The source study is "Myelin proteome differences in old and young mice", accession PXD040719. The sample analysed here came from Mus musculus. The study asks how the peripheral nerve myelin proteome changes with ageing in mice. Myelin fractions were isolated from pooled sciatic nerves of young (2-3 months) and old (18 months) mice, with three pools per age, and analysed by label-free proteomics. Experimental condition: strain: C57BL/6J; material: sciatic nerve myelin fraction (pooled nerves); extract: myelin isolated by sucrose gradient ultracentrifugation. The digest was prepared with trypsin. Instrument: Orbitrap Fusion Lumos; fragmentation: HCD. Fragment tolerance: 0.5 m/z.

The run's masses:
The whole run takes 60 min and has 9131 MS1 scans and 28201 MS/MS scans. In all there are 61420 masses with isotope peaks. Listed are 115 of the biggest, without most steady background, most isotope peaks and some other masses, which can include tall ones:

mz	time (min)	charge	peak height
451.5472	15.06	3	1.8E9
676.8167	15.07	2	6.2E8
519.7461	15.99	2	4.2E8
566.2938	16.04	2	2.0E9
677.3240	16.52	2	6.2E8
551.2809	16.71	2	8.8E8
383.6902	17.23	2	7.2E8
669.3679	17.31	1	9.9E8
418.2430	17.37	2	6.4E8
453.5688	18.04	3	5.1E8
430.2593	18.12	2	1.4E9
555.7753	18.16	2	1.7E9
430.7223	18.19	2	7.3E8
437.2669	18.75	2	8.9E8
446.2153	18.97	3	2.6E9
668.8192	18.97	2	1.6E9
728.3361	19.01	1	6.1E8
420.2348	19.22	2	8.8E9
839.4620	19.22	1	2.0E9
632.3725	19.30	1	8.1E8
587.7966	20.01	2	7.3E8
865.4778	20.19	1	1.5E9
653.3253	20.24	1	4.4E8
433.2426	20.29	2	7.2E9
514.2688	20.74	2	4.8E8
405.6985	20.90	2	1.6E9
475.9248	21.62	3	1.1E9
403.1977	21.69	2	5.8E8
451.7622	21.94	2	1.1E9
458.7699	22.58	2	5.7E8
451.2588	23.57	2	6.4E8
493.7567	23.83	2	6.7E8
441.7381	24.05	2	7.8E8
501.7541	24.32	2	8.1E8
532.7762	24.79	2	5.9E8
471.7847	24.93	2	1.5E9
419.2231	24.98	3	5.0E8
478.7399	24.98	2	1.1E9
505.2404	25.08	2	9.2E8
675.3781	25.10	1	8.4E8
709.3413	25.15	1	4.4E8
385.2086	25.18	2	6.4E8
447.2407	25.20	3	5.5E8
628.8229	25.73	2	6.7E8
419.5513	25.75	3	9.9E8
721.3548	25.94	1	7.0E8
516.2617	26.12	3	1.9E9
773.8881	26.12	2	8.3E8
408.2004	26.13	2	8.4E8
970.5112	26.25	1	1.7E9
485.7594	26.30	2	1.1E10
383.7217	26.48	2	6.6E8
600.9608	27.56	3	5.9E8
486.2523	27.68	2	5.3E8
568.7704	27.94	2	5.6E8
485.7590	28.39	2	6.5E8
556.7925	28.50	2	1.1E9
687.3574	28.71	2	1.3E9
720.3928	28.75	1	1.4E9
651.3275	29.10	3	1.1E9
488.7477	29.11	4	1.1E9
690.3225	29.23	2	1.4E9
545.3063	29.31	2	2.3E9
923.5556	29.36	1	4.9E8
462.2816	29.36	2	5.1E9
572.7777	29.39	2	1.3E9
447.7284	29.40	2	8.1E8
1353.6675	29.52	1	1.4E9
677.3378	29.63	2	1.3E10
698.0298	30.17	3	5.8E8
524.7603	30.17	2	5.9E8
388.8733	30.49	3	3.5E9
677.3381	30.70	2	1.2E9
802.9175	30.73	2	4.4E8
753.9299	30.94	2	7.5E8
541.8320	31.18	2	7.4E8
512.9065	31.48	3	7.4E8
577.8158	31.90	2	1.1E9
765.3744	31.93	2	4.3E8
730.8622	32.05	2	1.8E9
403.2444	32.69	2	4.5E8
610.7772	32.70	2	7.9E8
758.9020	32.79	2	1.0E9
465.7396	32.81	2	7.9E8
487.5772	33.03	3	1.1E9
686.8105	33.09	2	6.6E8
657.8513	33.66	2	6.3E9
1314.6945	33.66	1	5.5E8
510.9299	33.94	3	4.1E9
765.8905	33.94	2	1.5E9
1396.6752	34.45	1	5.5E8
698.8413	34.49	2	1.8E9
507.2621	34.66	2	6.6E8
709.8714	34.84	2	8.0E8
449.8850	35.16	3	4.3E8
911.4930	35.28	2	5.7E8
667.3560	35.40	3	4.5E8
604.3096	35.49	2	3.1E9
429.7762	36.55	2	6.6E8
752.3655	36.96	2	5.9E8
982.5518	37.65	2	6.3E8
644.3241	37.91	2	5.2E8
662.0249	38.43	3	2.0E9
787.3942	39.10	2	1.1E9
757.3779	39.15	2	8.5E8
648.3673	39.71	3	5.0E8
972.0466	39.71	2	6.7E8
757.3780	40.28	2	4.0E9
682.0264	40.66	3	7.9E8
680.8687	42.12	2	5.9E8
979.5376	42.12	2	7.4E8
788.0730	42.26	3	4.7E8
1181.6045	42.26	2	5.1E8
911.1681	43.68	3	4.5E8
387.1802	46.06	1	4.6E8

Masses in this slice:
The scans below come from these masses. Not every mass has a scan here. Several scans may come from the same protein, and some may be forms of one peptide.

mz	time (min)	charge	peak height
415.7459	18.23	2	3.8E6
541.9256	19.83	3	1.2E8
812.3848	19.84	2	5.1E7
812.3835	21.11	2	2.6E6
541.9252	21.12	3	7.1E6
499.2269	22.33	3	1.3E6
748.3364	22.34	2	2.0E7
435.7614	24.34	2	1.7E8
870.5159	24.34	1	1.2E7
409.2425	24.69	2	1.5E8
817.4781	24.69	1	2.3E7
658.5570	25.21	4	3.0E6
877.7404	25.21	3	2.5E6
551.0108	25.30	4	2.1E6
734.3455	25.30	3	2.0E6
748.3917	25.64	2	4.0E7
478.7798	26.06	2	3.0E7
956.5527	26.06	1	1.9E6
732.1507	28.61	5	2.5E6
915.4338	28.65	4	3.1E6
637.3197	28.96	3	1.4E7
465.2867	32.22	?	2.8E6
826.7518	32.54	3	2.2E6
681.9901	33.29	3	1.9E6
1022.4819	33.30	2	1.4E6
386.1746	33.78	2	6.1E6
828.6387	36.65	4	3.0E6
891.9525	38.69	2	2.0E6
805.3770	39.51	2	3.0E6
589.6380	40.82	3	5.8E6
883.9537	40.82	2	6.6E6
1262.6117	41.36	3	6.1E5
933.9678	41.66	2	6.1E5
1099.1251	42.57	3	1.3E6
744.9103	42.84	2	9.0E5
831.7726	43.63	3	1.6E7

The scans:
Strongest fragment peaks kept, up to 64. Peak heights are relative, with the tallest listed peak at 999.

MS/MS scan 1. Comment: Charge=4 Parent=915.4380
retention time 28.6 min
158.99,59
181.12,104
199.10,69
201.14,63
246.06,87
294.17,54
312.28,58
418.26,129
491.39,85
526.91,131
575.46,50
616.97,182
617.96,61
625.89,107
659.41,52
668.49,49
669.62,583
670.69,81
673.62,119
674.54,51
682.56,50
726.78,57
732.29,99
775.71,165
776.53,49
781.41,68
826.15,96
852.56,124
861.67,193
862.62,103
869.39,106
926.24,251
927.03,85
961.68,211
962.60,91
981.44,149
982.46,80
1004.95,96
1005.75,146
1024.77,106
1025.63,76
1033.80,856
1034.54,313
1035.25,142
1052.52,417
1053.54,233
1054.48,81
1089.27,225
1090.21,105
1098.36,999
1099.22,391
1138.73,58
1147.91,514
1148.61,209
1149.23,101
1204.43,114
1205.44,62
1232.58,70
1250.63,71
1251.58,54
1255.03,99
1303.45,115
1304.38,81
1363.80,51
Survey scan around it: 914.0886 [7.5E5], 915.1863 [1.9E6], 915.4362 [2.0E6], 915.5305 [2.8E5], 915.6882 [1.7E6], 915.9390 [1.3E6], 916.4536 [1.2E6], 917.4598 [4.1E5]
Fragment assignments:
246.06  y2 +AR
669.62  y11++
775.71  y13++ +PD
826.15  y14++ +T
861.67  y15++ +A
926.24  y16++ +E
961.68  y17++ +A
1004.95  y18++ +S
1033.80  y19++ +G
1098.36  y20++ +E
1147.91  y21++ +V
1204.43  y22++ +L
1255.03  y23++ +T
1303.45  y24++ +P
869.39  y24+++
781.41  b6
852.56  b7 +A
981.44  b8 +E
491.39  b8++
1052.52  b9 +A
526.91  b9++
575.46  b10++ +P
1250.63  b11 +T
625.89  b11++
1363.80  b12 +L
682.56  b12++
1024.77  y19-H2O++
1138.73  y21-H2O++
1034.54  b9-H2O
1232.58  b11-H2O
982.46  b8 13C
1053.54  b9 13C
1251.58  b11 13C
Leading candidate: WQHEEAAEAPTLVEGSAEATPDHRNEELLAEAR with an M+2 precursor
Estimated confidence: 0.95
Source protein: Dystrophin-related protein 2 (Drp2, Q05AA6)

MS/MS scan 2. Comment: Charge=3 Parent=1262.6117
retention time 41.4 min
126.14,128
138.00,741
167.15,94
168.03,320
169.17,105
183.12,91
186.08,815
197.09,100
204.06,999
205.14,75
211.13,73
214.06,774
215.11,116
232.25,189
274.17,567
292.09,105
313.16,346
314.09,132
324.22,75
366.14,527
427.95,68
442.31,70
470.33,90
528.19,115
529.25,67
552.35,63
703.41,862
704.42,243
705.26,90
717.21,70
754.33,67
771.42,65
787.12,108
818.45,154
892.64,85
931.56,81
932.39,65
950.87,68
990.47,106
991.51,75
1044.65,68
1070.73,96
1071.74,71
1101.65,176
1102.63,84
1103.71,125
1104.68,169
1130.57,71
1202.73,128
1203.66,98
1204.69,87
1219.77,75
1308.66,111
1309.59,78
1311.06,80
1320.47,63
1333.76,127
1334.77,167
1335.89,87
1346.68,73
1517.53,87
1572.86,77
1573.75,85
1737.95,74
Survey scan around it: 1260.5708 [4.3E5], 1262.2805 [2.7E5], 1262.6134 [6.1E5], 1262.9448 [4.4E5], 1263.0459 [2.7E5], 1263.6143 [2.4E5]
Fragment assignments:
232.25  y2 +GR
703.41  y7
818.45  y8 +D
931.56  y9 +L
1044.65  y10 +L
1101.65  y11 +G
1346.68  y13 +NM
1572.86  y15 +PE
787.12  y15++
1070.73  y20++
214.06  b2 +NV
313.16  b3 +V
754.33  b7
197.09  b2-NH3
1333.76  b25-H2O++
186.08  a2
704.42  y7 13C
1102.63  y11 13C
1573.75  y15 13C
Leading candidate: NVVPICQPSAGVHIVMPGYYSPENMGLLDPATSDGR with an M+1 precursor
Estimated confidence: 0.90
Source protein: Glycerol-3-phosphate dehydrogenase, mitochondrial (Gpd2, Q64521)

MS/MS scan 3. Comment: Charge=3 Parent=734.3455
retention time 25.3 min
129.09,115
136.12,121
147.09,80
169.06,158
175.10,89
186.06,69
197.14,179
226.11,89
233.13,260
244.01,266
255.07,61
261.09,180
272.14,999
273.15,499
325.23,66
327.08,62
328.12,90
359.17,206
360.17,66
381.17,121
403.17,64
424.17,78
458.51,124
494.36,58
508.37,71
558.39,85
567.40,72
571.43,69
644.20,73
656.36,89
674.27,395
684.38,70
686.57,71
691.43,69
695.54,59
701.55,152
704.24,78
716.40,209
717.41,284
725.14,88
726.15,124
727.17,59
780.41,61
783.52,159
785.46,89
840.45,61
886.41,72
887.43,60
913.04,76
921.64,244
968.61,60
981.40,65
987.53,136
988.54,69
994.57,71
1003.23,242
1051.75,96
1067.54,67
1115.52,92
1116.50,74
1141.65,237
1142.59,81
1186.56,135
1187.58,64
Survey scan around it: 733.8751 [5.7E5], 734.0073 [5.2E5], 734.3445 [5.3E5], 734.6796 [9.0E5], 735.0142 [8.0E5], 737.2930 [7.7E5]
Fragment assignments:
147.09  y1 +K
381.17  y3 +HP
785.46  y6 +CWD
886.41  y7 +T
494.36  y8++ +T
1115.52  y9 +Q
558.39  y9++
1186.56  y10 +A
726.15  y12++ +HQ
783.52  y13++ +N
921.64  y15++ +YI
1003.23  y16++ +Y
1051.75  y17++ +P
701.55  y17+++
197.14  b2 +VP
508.37  b8++
129.09  y1-H2O
226.11  y2-H2O
717.41  y12-H2O++
169.06  a2
987.53  y8 or a8
136.12  Imm-Y
1116.50  y9 13C
1187.58  y10 13C
Leading candidate: VPYYINHQAQTTCWDHPK
Estimated confidence: 0.99
Source protein: Dystrophin-related protein 2 (Drp2, Q05AA6)

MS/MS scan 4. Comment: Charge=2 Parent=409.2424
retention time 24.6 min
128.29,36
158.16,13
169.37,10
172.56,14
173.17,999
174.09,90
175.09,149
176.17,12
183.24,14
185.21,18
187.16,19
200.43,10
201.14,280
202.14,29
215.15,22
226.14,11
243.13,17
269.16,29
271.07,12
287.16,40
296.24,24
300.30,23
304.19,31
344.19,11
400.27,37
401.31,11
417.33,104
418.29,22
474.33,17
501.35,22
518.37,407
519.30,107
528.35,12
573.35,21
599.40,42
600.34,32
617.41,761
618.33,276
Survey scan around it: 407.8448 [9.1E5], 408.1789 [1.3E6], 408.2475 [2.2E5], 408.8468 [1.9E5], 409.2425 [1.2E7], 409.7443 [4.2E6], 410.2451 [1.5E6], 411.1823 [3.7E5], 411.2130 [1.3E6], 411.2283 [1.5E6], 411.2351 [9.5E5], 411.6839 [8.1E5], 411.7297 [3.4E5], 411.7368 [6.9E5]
Fragment assignments:
175.09  y1 +R
304.19  y2 +E
417.33  y3 +L
518.37  y4 +T
617.41  y5 +V
201.14  b2 +SI
300.30  b3 +V
287.16  y2-NH3
501.35  y4-NH3
599.40  y5-H2O
173.17  a2
418.29  y3 13C
519.30  y4 13C
618.33  y5 13C
Leading candidate: SIVTLER
Estimated confidence: 0.99
Source protein: Myelin P2 protein (Pmp2, P24526)

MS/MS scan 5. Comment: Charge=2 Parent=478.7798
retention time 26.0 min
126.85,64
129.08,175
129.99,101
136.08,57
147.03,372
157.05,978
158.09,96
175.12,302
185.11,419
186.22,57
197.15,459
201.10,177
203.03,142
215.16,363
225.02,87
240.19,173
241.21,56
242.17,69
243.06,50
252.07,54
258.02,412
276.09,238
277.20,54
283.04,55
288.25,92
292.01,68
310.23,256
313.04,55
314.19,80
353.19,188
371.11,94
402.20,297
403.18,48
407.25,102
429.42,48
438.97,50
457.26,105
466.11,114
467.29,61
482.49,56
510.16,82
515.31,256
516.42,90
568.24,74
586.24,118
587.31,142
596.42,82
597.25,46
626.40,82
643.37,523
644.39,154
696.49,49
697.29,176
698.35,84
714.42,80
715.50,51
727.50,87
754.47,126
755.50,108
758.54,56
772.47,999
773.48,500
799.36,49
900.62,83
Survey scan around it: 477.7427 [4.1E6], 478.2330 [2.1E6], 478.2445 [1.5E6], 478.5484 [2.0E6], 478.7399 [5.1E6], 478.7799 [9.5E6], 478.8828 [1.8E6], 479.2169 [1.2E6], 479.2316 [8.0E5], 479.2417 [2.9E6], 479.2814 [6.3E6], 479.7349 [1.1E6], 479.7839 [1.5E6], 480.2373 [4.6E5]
Fragment assignments:
175.12  y1 +R
288.25  y2 +I
402.20  y3 +N
515.31  y4 +I
258.02  y4++
643.37  y5 +Q
772.47  y6 +E
185.11  b2 +AL
314.19  b3 +E
157.05  a2 or y1-H2O
754.47  a7 or y6-H2O
403.18  y3 13C
516.42  y4 13C
644.39  y5 13C
773.48  y6 13C
Leading candidate: ALEQINIR
Estimated confidence: 0.99
Source protein: Dystrophin-related protein 2 (Drp2, Q05AA6)

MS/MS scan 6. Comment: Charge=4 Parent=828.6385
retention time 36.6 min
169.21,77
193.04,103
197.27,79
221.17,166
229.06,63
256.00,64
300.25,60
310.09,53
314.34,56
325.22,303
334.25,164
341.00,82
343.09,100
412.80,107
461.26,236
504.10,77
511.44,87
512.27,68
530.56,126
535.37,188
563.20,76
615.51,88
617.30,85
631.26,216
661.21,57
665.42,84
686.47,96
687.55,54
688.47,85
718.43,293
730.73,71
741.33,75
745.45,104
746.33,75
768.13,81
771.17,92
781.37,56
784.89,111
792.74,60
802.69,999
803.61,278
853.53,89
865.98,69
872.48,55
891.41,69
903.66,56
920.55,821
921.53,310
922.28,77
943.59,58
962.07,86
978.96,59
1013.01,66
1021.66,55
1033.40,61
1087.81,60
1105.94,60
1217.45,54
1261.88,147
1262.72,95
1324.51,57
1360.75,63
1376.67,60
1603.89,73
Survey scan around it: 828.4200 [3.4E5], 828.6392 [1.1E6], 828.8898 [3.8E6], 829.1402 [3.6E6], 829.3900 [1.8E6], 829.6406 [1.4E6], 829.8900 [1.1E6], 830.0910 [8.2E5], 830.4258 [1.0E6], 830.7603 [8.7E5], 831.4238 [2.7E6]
Fragment assignments:
615.51  y5
686.47  y6 +A
920.55  y8 +PH
1261.88  y11 +PML
718.43  y13++ +SS
1603.89  y15 +PA
802.69  y15++
221.17  b2 +GY
334.25  b3 +L
530.56  b5 +PV
745.45  b7 +QS
193.04  a2
687.55  y6 13C
921.53  y8 13C
1262.72  y11 13C
Leading candidate: GYLPVQSVLESDCSETPASSPMLPHADTHSR
Estimated confidence: 0.90
Source protein: Dystrophin-related protein 2 (Drp2, Q05AA6)

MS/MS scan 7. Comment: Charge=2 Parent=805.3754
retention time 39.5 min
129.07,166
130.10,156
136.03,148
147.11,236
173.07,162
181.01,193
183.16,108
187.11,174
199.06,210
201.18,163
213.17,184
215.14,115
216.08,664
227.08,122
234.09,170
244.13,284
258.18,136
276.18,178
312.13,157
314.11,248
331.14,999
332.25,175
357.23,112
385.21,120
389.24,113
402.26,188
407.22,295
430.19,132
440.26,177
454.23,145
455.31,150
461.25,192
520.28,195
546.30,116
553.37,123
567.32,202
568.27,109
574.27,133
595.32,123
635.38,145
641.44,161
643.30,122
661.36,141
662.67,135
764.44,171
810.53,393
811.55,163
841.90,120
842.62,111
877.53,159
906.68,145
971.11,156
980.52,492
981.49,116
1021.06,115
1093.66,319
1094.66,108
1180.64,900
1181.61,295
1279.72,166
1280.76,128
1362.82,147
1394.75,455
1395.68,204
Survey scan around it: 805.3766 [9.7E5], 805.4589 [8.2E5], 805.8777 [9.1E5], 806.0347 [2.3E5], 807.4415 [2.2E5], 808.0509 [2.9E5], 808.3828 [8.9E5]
Fragment assignments:
147.11  y1 +K
276.18  y2 +E
407.22  y3 +M
520.28  y4 +I
635.38  y5 +D
764.44  y6 +E
877.53  y7 +L
980.52  y8 +C
1093.66  y9 +L
1180.64  y10 +S
1279.72  y11 +V
1394.75  y12 +D
216.08  b2 +SQ
331.14  b3 +D
430.19  b4 +V
129.07  y1-H2O
258.18  y2-H2O
389.24  y3-H2O
199.06  b2-NH3
314.11  b3-NH3
402.26  a4
981.49  y8 13C
1094.66  y9 13C
1181.61  y10 13C
1280.76  y11 13C
1395.68  y12 13C
Leading candidate: SQDVSLCLEDIMEK
Estimated confidence: 0.99
Source protein: Dystrophin-related protein 2 (Drp2, Q05AA6)

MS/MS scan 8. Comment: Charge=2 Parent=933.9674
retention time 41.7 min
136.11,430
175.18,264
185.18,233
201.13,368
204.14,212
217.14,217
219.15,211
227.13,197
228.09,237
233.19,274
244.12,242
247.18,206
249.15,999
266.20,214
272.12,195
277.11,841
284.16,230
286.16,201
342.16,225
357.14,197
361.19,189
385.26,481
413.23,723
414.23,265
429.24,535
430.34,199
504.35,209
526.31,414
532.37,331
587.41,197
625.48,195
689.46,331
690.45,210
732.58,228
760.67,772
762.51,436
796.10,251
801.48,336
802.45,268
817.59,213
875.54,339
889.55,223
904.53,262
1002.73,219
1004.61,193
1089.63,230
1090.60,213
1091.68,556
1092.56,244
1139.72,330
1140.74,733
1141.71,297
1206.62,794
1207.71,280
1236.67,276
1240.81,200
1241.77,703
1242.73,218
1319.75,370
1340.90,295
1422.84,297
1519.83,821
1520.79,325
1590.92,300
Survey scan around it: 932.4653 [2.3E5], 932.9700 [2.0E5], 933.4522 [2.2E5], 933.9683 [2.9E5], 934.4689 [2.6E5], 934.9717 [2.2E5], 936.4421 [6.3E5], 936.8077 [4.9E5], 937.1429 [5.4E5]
Fragment assignments:
175.18  y1 +R
385.26  y3 +PL
532.37  y4 +F
762.51  y6 +TE
875.54  y7 +L
1004.61  y8 +E
1091.68  y9 +S
1206.62  y10 +D
1319.75  y11 +L
1422.84  y12 +C
1519.83  y13 +P
760.67  y13++
1590.92  y14 +A
796.10  y14++
277.11  b2 +YI
249.15  a2
1092.56  y9 13C
1207.71  y10 13C
1520.79  y13 13C
Leading candidate: YIAPCLDSELTEFPLR
Estimated confidence: 0.99
Source protein: SPARC (Sparc, P07214)

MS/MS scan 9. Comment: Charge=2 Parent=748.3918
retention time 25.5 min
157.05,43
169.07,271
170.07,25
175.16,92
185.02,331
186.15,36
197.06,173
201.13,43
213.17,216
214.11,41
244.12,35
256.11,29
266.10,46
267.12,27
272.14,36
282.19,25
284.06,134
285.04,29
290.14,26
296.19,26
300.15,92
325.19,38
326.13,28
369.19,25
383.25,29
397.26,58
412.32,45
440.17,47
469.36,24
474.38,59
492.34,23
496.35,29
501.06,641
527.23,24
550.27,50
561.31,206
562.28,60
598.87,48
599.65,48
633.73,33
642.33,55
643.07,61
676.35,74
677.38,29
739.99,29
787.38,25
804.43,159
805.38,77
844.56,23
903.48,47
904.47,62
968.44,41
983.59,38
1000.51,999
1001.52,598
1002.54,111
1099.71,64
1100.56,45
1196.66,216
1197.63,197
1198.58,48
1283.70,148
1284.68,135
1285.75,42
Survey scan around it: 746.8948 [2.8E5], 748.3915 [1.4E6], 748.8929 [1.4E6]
Fragment assignments:
175.16  y1 +R
290.14  y2 +D
474.38  y4 +PS
561.31  y5 +S
676.35  y6 +D
804.43  y7 +Q
903.48  y8 +V
1000.51  y9 +P
501.06  y9++
1099.71  y10 +V
1196.66  y11 +P
598.87  y11++
1283.70  y12 +S
642.33  y12++
213.17  b2 +VL
300.15  b3 +S
397.26  b4 +P
496.35  b5 +V
787.38  y7-NH3
282.19  b3-H2O
185.02  a2
562.28  y5 13C
677.38  y6 13C
805.38  y7 13C
1001.52  y9 13C
1100.56  y10 13C
1197.63  y11 13C
1284.68  y12 13C
Leading candidate: VLSPVPVQDSPSDR
Estimated confidence: 0.99
Source protein: Isoform 2 of Periaxin (Prx, O55103-2)

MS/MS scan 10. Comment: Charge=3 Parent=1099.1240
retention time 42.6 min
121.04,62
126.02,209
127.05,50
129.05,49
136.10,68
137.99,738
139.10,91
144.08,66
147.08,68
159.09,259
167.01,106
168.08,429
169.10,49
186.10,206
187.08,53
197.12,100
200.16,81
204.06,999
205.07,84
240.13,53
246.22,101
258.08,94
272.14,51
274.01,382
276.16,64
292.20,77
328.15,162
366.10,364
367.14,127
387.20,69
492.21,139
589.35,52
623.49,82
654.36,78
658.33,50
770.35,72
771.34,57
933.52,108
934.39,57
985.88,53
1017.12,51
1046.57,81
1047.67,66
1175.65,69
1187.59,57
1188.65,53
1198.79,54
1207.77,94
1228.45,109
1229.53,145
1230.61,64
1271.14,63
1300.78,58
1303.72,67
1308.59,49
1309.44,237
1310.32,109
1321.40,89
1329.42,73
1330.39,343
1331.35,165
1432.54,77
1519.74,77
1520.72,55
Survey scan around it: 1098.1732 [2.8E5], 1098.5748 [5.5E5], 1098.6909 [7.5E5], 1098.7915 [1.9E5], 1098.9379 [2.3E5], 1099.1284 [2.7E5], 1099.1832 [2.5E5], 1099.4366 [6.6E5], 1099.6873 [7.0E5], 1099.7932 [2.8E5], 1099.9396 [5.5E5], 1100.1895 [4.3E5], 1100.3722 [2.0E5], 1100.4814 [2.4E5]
Fragment assignments:
147.08  y1 +K
276.16  y2 +E
492.21  y4 +SE
770.35  y6 +MM[+15.9949]
933.52  y7 +Y
1046.57  y8 +L
1175.65  y9 +E
1303.72  y10 +Q
1432.54  y11 +E
1519.74  y12 +S
1321.40  y22++
200.16  b2 +AQ
328.15  b3 +Q
246.22  b4++ +Y
654.36  b5 +Y
1187.59  b10
129.05  y1-H2O
258.08  y2-H2O
387.20  y3-H2O
136.10  Imm-Y
159.09  Imm-W
934.39  y7 13C
1047.67  y8 13C
1188.65  b10 13C
1520.72  y12 13C
Leading candidate: AQQYYFDAAEAEAWMSEQELYMM[+15.9949]SEEK with an M+1 precursor
Estimated confidence: 0.90
Source protein: Spectrin beta chain, non-erythrocytic 1 (Sptbn1, Q62261)

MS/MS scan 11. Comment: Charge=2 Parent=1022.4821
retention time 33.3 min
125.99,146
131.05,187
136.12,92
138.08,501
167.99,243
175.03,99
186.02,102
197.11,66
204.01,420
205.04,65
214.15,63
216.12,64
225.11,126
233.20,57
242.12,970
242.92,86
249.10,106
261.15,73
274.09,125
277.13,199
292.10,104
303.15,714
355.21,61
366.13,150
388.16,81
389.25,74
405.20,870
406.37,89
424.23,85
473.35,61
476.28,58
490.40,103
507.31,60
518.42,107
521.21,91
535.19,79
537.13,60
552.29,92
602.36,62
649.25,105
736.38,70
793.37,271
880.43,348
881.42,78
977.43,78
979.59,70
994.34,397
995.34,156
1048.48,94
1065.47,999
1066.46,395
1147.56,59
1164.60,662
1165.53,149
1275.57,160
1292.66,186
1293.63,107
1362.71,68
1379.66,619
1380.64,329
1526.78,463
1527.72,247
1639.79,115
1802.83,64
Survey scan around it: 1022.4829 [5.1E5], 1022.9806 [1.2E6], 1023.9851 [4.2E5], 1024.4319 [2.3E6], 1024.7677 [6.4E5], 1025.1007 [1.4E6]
Fragment assignments:
175.03  y1 +R
303.15  y2 +Q
521.21  y4 +CD
649.25  y5 +Q
736.38  y6 +S
793.37  y7 +G
994.34  y9 +NS
1065.47  y10 +A
1292.66  y12 +QV
1379.66  y13 +S
1526.78  y14 +F
1639.79  y15 +L
1802.83  y16 +Y
242.12  b2 +LQ
405.20  b3 +Y
518.42  b4 +L
979.59  b8
977.43  y9-NH3
1048.48  y10-NH3
1275.57  y12-NH3
1362.71  y13-NH3
225.11  b2-NH3
388.16  b3-NH3
214.15  a2
490.40  a4
880.43  y8 or b7
1164.60  y11 or b10
136.12  Imm-Y
406.37  b3 13C
995.34  y9 13C
1066.46  y10 13C
1293.63  y12 13C
1380.64  y13 13C
1527.72  y14 13C
Leading candidate: LQYLFSQVANSGSQCDQR
Estimated confidence: 0.99
Source protein: Dystrophin-related protein 2 (Drp2, Q05AA6)

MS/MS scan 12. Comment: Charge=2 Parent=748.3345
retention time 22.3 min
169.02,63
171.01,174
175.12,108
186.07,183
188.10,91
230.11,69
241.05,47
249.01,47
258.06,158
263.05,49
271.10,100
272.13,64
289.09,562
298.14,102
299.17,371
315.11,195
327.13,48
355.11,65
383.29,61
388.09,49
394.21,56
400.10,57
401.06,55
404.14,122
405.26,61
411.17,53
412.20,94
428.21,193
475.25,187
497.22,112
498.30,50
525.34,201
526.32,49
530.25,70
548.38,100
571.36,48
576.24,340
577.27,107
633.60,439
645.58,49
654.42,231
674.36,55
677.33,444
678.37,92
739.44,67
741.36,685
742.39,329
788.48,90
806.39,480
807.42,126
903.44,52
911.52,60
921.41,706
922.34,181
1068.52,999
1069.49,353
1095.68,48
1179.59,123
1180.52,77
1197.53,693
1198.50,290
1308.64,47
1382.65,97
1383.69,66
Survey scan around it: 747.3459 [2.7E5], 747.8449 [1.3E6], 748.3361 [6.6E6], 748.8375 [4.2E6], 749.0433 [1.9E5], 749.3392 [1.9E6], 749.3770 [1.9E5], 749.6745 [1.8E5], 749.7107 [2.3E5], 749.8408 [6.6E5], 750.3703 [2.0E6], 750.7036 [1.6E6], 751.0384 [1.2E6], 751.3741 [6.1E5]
Fragment assignments:
175.12  y1 +R
289.09  y2 +N
404.14  y3 +D
475.25  y4 +A
576.24  y5 +T
677.33  y6 +T
806.39  y7 +E
921.41  y8 +D
1068.52  y9 +F
1197.53  y10 +E
1382.65  y12 +GQ
171.01  b2 +LG
299.17  b3 +Q
428.21  b4 +E
1308.64  y11-NH3
654.42  y11-H2O++
411.17  b4-NH3
400.10  a4
271.10  a3 or y2-H2O
1179.59  y10-H2O or a11
739.44  parent-H2O++
577.27  y5 13C
678.37  y6 13C
807.42  y7 13C
922.34  y8 13C
1069.49  y9 13C
1198.50  y10 13C
1383.69  y12 13C
Leading candidate: LGQEFDETTADNR
Estimated confidence: 0.99
Source protein: Myelin P2 protein (Pmp2, P24526)

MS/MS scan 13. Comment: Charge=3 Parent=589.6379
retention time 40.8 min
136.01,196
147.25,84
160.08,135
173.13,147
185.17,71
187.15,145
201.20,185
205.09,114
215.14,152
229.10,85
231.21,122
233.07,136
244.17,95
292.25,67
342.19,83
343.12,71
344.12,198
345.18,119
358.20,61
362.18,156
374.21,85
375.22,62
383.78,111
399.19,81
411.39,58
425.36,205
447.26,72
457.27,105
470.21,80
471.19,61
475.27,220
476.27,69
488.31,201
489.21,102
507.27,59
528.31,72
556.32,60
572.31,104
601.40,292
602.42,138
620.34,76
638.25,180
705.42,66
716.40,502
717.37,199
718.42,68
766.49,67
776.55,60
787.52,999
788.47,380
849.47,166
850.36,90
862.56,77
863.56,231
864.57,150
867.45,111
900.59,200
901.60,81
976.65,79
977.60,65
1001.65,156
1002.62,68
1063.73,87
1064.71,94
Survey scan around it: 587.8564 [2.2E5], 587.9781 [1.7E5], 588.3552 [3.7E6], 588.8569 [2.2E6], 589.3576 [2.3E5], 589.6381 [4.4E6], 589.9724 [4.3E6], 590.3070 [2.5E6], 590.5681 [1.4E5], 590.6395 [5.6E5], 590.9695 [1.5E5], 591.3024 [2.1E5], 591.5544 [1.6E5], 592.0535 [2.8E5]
Fragment assignments:
147.25  y1 +K
374.21  y3 +NI
488.31  y4 +N
601.40  y5 +L
716.40  y6 +D
787.52  y7 +A
900.59  y8 +L
1001.65  y9 +T
233.07  b2 +MT
362.18  b3 +E
475.27  b4 +L
638.25  b5 +Y
766.49  b6 +Q
867.45  b7 +T
556.32  y10-H2O++
215.14  b2-H2O
344.12  b3-H2O
457.27  b4-H2O
620.34  b5-H2O
425.36  b7-H2O++
205.09  a2
447.26  a4
136.01  Imm-Y
476.27  b4 13C
602.42  y5 13C
717.37  y6 13C
788.47  y7 13C
901.60  y8 13C
1002.62  y9 13C
Leading candidate: MTELYQTLADLNNIK
Estimated confidence: 0.99
Source protein: Dystrophin-related protein 2 (Drp2, Q05AA6)

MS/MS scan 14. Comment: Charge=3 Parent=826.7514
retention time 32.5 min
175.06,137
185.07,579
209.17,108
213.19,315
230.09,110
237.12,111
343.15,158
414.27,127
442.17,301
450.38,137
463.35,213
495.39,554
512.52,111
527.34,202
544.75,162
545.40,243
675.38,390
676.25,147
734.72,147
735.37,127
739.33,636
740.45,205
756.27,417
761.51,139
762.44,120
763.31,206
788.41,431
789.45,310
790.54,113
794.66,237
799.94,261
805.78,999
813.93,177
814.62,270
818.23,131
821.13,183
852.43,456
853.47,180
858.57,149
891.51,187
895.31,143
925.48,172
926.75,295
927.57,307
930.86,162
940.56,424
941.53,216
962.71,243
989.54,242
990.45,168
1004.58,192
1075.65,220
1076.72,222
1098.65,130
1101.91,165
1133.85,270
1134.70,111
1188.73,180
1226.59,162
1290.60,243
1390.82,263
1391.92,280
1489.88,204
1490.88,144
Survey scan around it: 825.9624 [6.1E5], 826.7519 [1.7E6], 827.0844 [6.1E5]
Fragment assignments:
175.06  y1 +R
739.33  y6
852.43  y7 +L
989.54  y8 +H
495.39  y8++
544.75  y9++ +V
1290.60  y11 +SD
794.66  y14++ +LAI
858.57  y15++ +Q
962.71  y17++ +AH
1076.72  y19++ +DL
1133.85  y20++ +N
756.27  y20+++
213.19  b2 +LV
442.17  b4 +ND
891.51  b8
1004.58  b9 +L
1075.65  b10 +A
1188.73  b11 +I
1390.82  b13 +SD
1489.88  b14 +V
813.93  b15++ +H
185.07  a2
414.27  a4
527.34  a5
821.13  parent-H2O+++
740.45  y6 13C
853.47  y7 13C
990.45  y8 13C
1391.92  b13 13C
1490.88  b14 13C
Leading candidate: LVNDLAHQLAISDVHLSM[+15.9949]ENSR
Estimated confidence: 0.99
Source protein: Dystrophin-related protein 2 (Drp2, Q05AA6)

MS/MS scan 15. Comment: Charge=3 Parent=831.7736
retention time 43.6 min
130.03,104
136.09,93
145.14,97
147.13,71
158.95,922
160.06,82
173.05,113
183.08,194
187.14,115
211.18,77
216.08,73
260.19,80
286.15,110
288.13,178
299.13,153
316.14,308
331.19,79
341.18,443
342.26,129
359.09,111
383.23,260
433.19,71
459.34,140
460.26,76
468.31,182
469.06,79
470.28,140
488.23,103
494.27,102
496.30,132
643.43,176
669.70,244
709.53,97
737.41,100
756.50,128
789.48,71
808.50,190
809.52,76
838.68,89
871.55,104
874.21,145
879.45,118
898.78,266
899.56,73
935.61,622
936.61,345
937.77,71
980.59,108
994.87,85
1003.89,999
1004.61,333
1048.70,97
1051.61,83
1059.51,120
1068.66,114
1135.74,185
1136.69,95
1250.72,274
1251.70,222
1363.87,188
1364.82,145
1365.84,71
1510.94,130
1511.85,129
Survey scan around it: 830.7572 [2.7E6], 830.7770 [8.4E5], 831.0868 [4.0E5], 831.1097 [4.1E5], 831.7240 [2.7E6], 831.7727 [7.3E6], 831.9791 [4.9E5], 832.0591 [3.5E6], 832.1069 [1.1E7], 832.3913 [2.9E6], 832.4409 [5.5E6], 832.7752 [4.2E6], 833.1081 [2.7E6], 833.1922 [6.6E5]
Fragment assignments:
147.13  y1 +K
260.19  y2 +I
459.34  y4 +QA
709.53  y6 +HI
838.68  y7 +E
935.61  y8 +P
468.31  y8++
1048.70  y9 +L
1135.74  y10 +S
1250.72  y11 +D
1363.87  y12 +I
1510.94  y13 +F
898.78  y16++ +GDL
1003.89  y18++ +PI
669.70  y18+++
808.50  y21+++ +TWE
173.05  b2 +AT
359.09  b3 +W
488.23  b4 +E
341.18  b3-H2O
470.28  b4-H2O
737.41  b7-H2O
145.14  a2
158.95  Imm-W
936.61  y8 13C
1136.69  y10 13C
1251.70  y11 13C
1364.82  y12 13C
1511.85  y13 13C
Leading candidate: ATWEPIGDLFIDSLPEHIQAIK
Estimated confidence: 0.99
Source protein: Dystrophin-related protein 2 (Drp2, Q05AA6)

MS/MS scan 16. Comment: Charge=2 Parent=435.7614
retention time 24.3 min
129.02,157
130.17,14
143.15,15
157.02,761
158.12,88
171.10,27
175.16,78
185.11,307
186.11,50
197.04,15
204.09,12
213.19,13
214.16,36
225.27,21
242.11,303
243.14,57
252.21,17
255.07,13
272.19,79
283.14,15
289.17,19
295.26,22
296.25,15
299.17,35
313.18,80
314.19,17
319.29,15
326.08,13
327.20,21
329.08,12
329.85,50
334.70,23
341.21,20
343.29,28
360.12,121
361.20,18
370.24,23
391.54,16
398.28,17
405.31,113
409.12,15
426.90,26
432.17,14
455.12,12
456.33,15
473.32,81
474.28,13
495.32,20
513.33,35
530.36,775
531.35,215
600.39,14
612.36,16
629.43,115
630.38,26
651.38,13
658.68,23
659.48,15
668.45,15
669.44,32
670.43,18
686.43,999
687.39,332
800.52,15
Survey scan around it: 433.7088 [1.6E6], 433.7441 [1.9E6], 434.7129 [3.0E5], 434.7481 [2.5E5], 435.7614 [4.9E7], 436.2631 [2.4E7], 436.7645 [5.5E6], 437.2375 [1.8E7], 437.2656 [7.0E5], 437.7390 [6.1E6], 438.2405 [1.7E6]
Fragment assignments:
175.16  y1 +R
360.12  y3 +AN
473.32  y4 +L
530.36  y5 +G
629.43  y6 +V
686.43  y7 +G
185.11  b2 +AL
242.11  b3 +G
341.21  b4 +V
272.19  y2-NH3
343.29  y3-NH3
513.33  y5-NH3
669.44  y7-NH3
214.16  a3
313.18  a4
370.24  a5
157.02  a2 or y1-H2O
426.90  parent-H2O++
361.20  y3 13C
474.28  y4 13C
531.35  y5 13C
630.38  y6 13C
670.43  y7-NH3 13C
687.39  y7 13C
Leading candidate: ALGVGLANR
Estimated confidence: 0.99
Source protein: Myelin P2 protein (Pmp2, P24526)

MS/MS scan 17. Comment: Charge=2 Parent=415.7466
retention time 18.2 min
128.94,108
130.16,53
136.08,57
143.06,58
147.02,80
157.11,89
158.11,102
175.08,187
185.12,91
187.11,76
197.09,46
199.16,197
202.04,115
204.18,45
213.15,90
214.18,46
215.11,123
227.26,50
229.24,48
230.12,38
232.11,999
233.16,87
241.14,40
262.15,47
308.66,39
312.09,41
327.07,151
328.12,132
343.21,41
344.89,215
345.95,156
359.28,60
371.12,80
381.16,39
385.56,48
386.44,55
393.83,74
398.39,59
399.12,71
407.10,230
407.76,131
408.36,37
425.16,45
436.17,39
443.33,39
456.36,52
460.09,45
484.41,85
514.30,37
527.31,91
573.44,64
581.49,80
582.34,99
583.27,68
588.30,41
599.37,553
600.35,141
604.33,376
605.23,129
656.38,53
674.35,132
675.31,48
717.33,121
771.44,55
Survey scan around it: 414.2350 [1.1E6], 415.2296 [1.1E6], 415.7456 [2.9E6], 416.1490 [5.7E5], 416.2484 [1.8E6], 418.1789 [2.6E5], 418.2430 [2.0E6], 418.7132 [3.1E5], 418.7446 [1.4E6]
Fragment assignments:
175.08  y1 +R
232.11  y2 +G
460.09  y4 +LD
573.44  y5 +L
674.35  y6 +T
371.12  b3 +RTL
484.41  b4 +L
599.37  b5 +D
157.11  y1-H2O
158.11  y1-NH3
215.11  y2-NH3
241.14  b2-NH3
582.34  b5-NH3
128.94  a1
343.21  a3
600.35  b5 13C
675.31  y6 13C
Leading candidate: RTLLDGR
Estimated confidence: 0.99
Source protein: Myelin P2 protein (Pmp2, P24526)

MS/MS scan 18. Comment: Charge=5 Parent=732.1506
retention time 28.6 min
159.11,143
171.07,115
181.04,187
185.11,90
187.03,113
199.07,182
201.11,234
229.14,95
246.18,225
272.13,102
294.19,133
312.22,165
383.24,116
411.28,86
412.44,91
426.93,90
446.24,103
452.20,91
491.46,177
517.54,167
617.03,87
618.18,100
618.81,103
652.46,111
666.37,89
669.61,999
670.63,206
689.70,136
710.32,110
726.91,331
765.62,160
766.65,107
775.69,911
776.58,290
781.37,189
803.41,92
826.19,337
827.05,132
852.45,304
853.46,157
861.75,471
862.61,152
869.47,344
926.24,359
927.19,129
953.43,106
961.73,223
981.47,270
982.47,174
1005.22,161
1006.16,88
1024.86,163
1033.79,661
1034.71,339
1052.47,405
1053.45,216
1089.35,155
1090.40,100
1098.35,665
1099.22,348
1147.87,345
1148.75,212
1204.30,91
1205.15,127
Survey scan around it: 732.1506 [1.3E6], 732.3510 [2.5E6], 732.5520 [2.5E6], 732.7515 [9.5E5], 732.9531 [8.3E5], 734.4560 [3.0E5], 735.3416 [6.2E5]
Fragment assignments:
246.18  y2 +AR
446.24  y4 +AE
669.61  y11++
726.91  y12++ +D
775.69  y13++ +P
826.19  y14++ +T
861.75  y15++ +A
926.24  y16++ +E
961.73  y17++ +A
1005.22  y18++ +S
689.70  y19+++ +G
1098.35  y20++ +E
1147.87  y21++ +V
1204.30  y22++ +L
803.41  y22+++
869.47  y24+++ +PT
452.20  b3 +WQH
710.32  b5 +EE
781.37  b6 +A
852.45  b7 +A
426.93  b7++
981.47  b8 +E
491.46  b8++
1052.47  b9 +A
229.14  y2-NH3
1033.79  y19++ or b28+++
159.11  Imm-W
853.46  b7 13C
982.47  b8 13C
1053.45  b9 13C
Leading candidate: WQHEEAAEAPTLVEGSAEATPDHRNEELLAEAR
Estimated confidence: 0.99
Source protein: Dystrophin-related protein 2 (Drp2, Q05AA6)

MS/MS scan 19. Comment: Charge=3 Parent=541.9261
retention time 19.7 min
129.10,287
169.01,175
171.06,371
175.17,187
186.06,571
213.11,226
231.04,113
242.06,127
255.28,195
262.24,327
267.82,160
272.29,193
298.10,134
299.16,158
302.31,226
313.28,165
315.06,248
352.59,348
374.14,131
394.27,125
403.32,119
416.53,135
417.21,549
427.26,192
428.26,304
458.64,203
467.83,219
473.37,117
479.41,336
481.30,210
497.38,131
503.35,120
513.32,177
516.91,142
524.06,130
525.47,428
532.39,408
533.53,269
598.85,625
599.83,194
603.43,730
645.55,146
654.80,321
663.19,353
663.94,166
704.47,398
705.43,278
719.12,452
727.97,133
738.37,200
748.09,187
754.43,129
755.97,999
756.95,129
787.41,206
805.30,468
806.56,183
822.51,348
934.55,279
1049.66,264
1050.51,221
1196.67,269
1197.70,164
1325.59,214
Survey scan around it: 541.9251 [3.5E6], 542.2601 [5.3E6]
Relative to scan 12, the neutral mass is about 128.10 Da heavier. Recurring here: that scan's b2, b3 and b4. Moved by the same mass: scan 12's y2 to 417.21 (y3 here), y3 to 532.39 (y4 here), y4 to 603.43 (y5 here), y5 to 704.47 (y6 here), y7 to 934.55 (y8 here).
Fragment assignments:
417.21  y3 +NRK
532.39  y4 +D
603.43  y5 +A
302.31  y5++
704.47  y6 +T
403.32  y7++ +T
934.55  y8 +E
467.83  y8++
1049.66  y9 +D
525.47  y9++
1196.67  y10 +F
598.85  y10++
1325.59  y11 +E
663.19  y11++
755.97  y13++ +GQ
171.06  b2 +LG
299.16  b3 +Q
428.26  b4 +E
129.10  y1-H2O
1050.51  y9 13C
1197.70  y10 13C
Leading candidate: LGQEFDETTADNRK
Estimated confidence: 0.99
Source protein: Myelin P2 protein (Pmp2, P24526)

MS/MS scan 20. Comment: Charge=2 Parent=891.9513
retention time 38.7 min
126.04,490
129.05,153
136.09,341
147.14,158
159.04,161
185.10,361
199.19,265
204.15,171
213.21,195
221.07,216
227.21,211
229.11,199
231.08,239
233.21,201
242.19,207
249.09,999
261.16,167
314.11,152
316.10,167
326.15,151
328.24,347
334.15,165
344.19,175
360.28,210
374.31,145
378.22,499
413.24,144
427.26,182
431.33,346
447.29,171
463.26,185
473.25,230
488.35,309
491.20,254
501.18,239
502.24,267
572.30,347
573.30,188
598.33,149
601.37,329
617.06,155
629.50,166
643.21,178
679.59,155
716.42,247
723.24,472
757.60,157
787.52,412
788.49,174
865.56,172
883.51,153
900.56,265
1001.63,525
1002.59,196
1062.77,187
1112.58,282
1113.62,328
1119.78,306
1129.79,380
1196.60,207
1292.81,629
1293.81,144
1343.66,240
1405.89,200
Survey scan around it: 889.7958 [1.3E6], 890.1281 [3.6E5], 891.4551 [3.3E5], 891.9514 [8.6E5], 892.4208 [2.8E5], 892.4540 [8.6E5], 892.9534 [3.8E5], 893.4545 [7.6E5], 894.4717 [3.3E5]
Relative to scan 13, the neutral mass is about 16.00 Da heavier. Shared peaks include that scan's y1, y3, y4, y5, y6, y7, y8 and y9. Moved by the same mass: that scan's b2 to 249.09, b3 to 378.22, b4 to 491.20.
Fragment assignments:
147.14  y1 +K
374.31  y3 +NI
488.35  y4 +N
601.37  y5 +L
716.42  y6 +D
787.52  y7 +A
900.56  y8 +L
1001.63  y9 +T
1129.79  y10 +Q
1292.81  y11 +Y
1405.89  y12 +L
249.09  b2 +M[+15.9949]T
378.22  b3 +E
491.20  b4 +L
242.19  y2-H2O
231.08  b2-H2O
360.28  b3-H2O
473.25  b4-H2O
221.07  a2
463.26  a4
136.09  Imm-Y
788.49  y7 13C
1002.59  y9 13C
1293.81  y11 13C
Leading candidate: M[+15.9949]TELYQTLADLNNIK
Estimated confidence: 0.99
Source protein: Dystrophin-related protein 2 (Drp2, Q05AA6)

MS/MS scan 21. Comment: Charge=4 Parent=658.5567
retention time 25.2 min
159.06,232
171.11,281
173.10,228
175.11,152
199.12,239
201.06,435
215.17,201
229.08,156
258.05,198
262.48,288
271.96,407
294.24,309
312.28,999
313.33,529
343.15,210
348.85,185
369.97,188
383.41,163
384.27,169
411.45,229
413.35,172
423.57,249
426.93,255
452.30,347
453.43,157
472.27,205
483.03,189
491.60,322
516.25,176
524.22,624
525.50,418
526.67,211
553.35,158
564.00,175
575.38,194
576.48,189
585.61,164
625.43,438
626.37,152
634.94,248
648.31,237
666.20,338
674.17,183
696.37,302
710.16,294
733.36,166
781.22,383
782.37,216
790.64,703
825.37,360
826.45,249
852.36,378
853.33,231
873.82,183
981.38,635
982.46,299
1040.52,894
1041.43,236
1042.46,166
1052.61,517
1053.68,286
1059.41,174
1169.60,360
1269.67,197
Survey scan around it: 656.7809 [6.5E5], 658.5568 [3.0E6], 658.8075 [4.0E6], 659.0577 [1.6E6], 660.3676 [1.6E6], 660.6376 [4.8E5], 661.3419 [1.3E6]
Against scan 18, the neutral mass is about 1025.52 Da lighter. Shared peaks include scan 18's b3, b5, b6, b7, b7++, b8, b8++ and b9. Moved by the same mass, divided by the ion's charge: that scan's y15++ to 348.85 (y6++ here), y16++ to 413.35 (y7++ here), y21++ to 634.94 (y12++ here).
Fragment assignments:
175.11  y1 +R
312.28  y2 +H
524.22  y4 +PD
625.43  y5 +T
696.37  y6 +A
348.85  y6++
825.37  y7 +E
413.35  y7++
1040.52  y10 +GSA
1169.60  y11 +E
634.94  y12++ +V
790.64  y15++ +PTL
452.30  b3 +WQH
710.16  b5 +EE
781.22  b6 +A
852.36  b7 +A
426.93  b7++
981.38  b8 +E
491.60  b8++
1052.61  b9 +A
575.38  b10++ +P
294.24  y2-H2O
159.06  Imm-W
626.37  y5 13C
782.37  b6 13C
853.33  b7 13C
982.46  b8 13C
1041.43  y10 13C
1053.68  b9 13C
Leading candidate: WQHEEAAEAPTLVEGSAEATPDHR
Estimated confidence: 0.99
Source protein: Dystrophin-related protein 2 (Drp2, Q05AA6)

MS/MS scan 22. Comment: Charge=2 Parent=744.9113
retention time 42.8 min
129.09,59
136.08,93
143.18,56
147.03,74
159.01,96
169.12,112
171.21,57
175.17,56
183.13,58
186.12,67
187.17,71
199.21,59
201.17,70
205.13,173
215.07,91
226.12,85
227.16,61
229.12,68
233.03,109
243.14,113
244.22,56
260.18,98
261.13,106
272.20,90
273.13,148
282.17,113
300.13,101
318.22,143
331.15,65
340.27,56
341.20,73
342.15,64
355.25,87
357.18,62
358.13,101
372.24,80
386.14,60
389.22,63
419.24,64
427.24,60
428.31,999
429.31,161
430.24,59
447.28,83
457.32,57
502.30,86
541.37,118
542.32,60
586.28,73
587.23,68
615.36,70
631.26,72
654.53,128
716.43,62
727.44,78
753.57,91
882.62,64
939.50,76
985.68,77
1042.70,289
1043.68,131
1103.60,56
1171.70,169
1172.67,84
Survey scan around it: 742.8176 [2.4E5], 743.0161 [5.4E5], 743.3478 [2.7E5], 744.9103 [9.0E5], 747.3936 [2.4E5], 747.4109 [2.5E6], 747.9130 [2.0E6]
Fragment assignments:
147.03  y1 +K
260.18  y2 +L
331.15  y3 +A
428.31  y4 +P
541.37  y5 +I
654.53  y6 +L
753.57  y7 +V
882.62  y8 +E
985.68  y9 +C
1042.70  y10 +G
1171.70  y11 +E
586.28  y11++
205.13  b2 +FG
318.22  b3 +L
447.28  b4 +E
129.09  y1-H2O
243.14  y2-NH3
187.17  b2-H2O
300.13  b3-H2O
419.24  a4
1043.68  y10 13C
1172.67  y11 13C
Leading candidate: FGLEGCEVLIPALK
Estimated confidence: 0.99
Source protein: 2-oxoglutarate dehydrogenase complex component E1 (Ogdh, Q60597)

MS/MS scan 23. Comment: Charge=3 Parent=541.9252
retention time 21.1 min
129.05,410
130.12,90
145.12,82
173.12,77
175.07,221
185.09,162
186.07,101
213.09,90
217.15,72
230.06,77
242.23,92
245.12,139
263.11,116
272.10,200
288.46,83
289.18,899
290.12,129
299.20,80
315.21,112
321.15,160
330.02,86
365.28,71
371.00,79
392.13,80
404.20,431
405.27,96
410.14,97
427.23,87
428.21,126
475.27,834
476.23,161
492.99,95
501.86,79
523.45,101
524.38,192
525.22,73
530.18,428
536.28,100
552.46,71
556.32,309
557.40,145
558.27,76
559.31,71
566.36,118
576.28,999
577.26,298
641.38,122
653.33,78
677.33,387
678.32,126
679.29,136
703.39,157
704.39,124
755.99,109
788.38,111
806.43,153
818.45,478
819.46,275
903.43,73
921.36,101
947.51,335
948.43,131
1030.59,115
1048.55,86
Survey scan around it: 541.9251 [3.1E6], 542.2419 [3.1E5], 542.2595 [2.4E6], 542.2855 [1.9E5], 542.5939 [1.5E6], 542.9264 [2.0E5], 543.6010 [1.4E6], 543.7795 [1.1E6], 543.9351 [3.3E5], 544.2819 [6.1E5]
Against scan 12, the neutral mass is about 128.10 Da heavier. Recurring here: that scan's y1, y2, y3, y4, y5, y6, y7 and y8. Moved by the same mass: scan 12's b2 to 299.20 (b3 here), b3 to 427.23 (b4 here), b4 to 556.32 (b5 here).
Fragment assignments:
175.07  y1 +R
289.18  y2 +N
145.12  y2++
404.20  y3 +D
475.27  y4 +A
576.28  y5 +T
677.33  y6 +T
806.43  y7 +E
921.36  y8 +D
242.23  b2 +KL
299.20  b3 +G
427.23  b4 +Q
556.32  b5 +E
703.39  b6 +F
818.45  b7 +D
947.51  b8 +E
1048.55  b9 +T
788.38  y7-H2O
903.43  y8-H2O
566.36  b10-H2O++
536.28  parent-H2O+++
405.27  y3 13C
476.23  y4 13C
557.40  b5 13C
577.26  y5 13C
678.32  y6 13C
819.46  b7 13C
948.43  b8 13C
Leading candidate: KLGQEFDETTADNR
Estimated confidence: 0.99
Source protein: Myelin P2 protein (Pmp2, P24526)

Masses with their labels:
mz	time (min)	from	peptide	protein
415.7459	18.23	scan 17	RTLLDGR	Pmp2
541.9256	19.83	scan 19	LGQEFDETTADNRK	Pmp2
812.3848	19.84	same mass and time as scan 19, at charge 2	LGQEFDETTADNRK	Pmp2
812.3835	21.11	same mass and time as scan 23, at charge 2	KLGQEFDETTADNR	Pmp2
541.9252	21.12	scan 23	KLGQEFDETTADNR	Pmp2
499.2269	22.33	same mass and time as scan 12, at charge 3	LGQEFDETTADNR	Pmp2
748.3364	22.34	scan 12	LGQEFDETTADNR	Pmp2
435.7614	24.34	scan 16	ALGVGLANR	Pmp2
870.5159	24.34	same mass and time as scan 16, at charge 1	ALGVGLANR	Pmp2
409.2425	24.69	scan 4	SIVTLER	Pmp2
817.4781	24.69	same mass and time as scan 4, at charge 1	SIVTLER	Pmp2
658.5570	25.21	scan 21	WQHEEAAEAPTLVEGSAEATPDHR	Drp2
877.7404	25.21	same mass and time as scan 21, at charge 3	WQHEEAAEAPTLVEGSAEATPDHR	Drp2
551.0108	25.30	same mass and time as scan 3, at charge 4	VPYYINHQAQTTCWDHPK	Drp2
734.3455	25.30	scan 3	VPYYINHQAQTTCWDHPK	Drp2
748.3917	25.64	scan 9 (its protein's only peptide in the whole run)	VLSPVPVQDSPSDR	Prx (rests on one peptide)
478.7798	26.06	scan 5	ALEQINIR	Drp2
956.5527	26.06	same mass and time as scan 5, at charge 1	ALEQINIR	Drp2
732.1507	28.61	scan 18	WQHEEAAEAPTLVEGSAEATPDHRNEELLAEAR	Drp2
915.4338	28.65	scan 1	WQHEEAAEAPTLVEGSAEATPDHRNEELLAEAR with an M+2 precursor	Drp2
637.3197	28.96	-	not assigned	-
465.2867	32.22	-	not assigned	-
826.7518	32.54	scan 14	LVNDLAHQLAISDVHLSM[+15.9949]ENSR	Drp2
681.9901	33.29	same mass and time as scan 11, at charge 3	LQYLFSQVANSGSQCDQR	Drp2
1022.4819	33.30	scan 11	LQYLFSQVANSGSQCDQR	Drp2
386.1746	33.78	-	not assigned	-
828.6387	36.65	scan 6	GYLPVQSVLESDCSETPASSPMLPHADTHSR	Drp2
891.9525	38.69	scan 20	M[+15.9949]TELYQTLADLNNIK	Drp2
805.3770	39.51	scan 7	SQDVSLCLEDIMEK	Drp2
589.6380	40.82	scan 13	MTELYQTLADLNNIK	Drp2
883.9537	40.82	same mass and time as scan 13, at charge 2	MTELYQTLADLNNIK	Drp2
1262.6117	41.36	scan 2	NVVPICQPSAGVHIVMPGYYSPENMGLLDPATSDGR with an M+1 precursor	Gpd2
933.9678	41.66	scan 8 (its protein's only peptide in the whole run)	YIAPCLDSELTEFPLR	Sparc (rests on one peptide)
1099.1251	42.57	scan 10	AQQYYFDAAEAEAWMSEQELYMM[+15.9949]SEEK with an M+1 precursor	Sptbn1
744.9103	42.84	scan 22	FGLEGCEVLIPALK	Ogdh
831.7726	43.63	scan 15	ATWEPIGDLFIDSLPEHIQAIK	Drp2

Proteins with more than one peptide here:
- Scans 1, 3, 5, 6, 7, 11, 13, 14, 15, 18, 20 and 21: 10 peptides of Dystrophin-related protein 2 (Drp2, Q05AA6). These scans cover residues 255-276, 291-320, 367-399, 512-529, 690-720, 808-840 and 923-936 of its 957 residues.
- Scans 4, 12, 16, 17, 19 and 23: 6 peptides of Myelin P2 protein (Pmp2, P24526). These scans cover residues 23-31, 66-80, 83-89 and 107-113 of its 132 residues.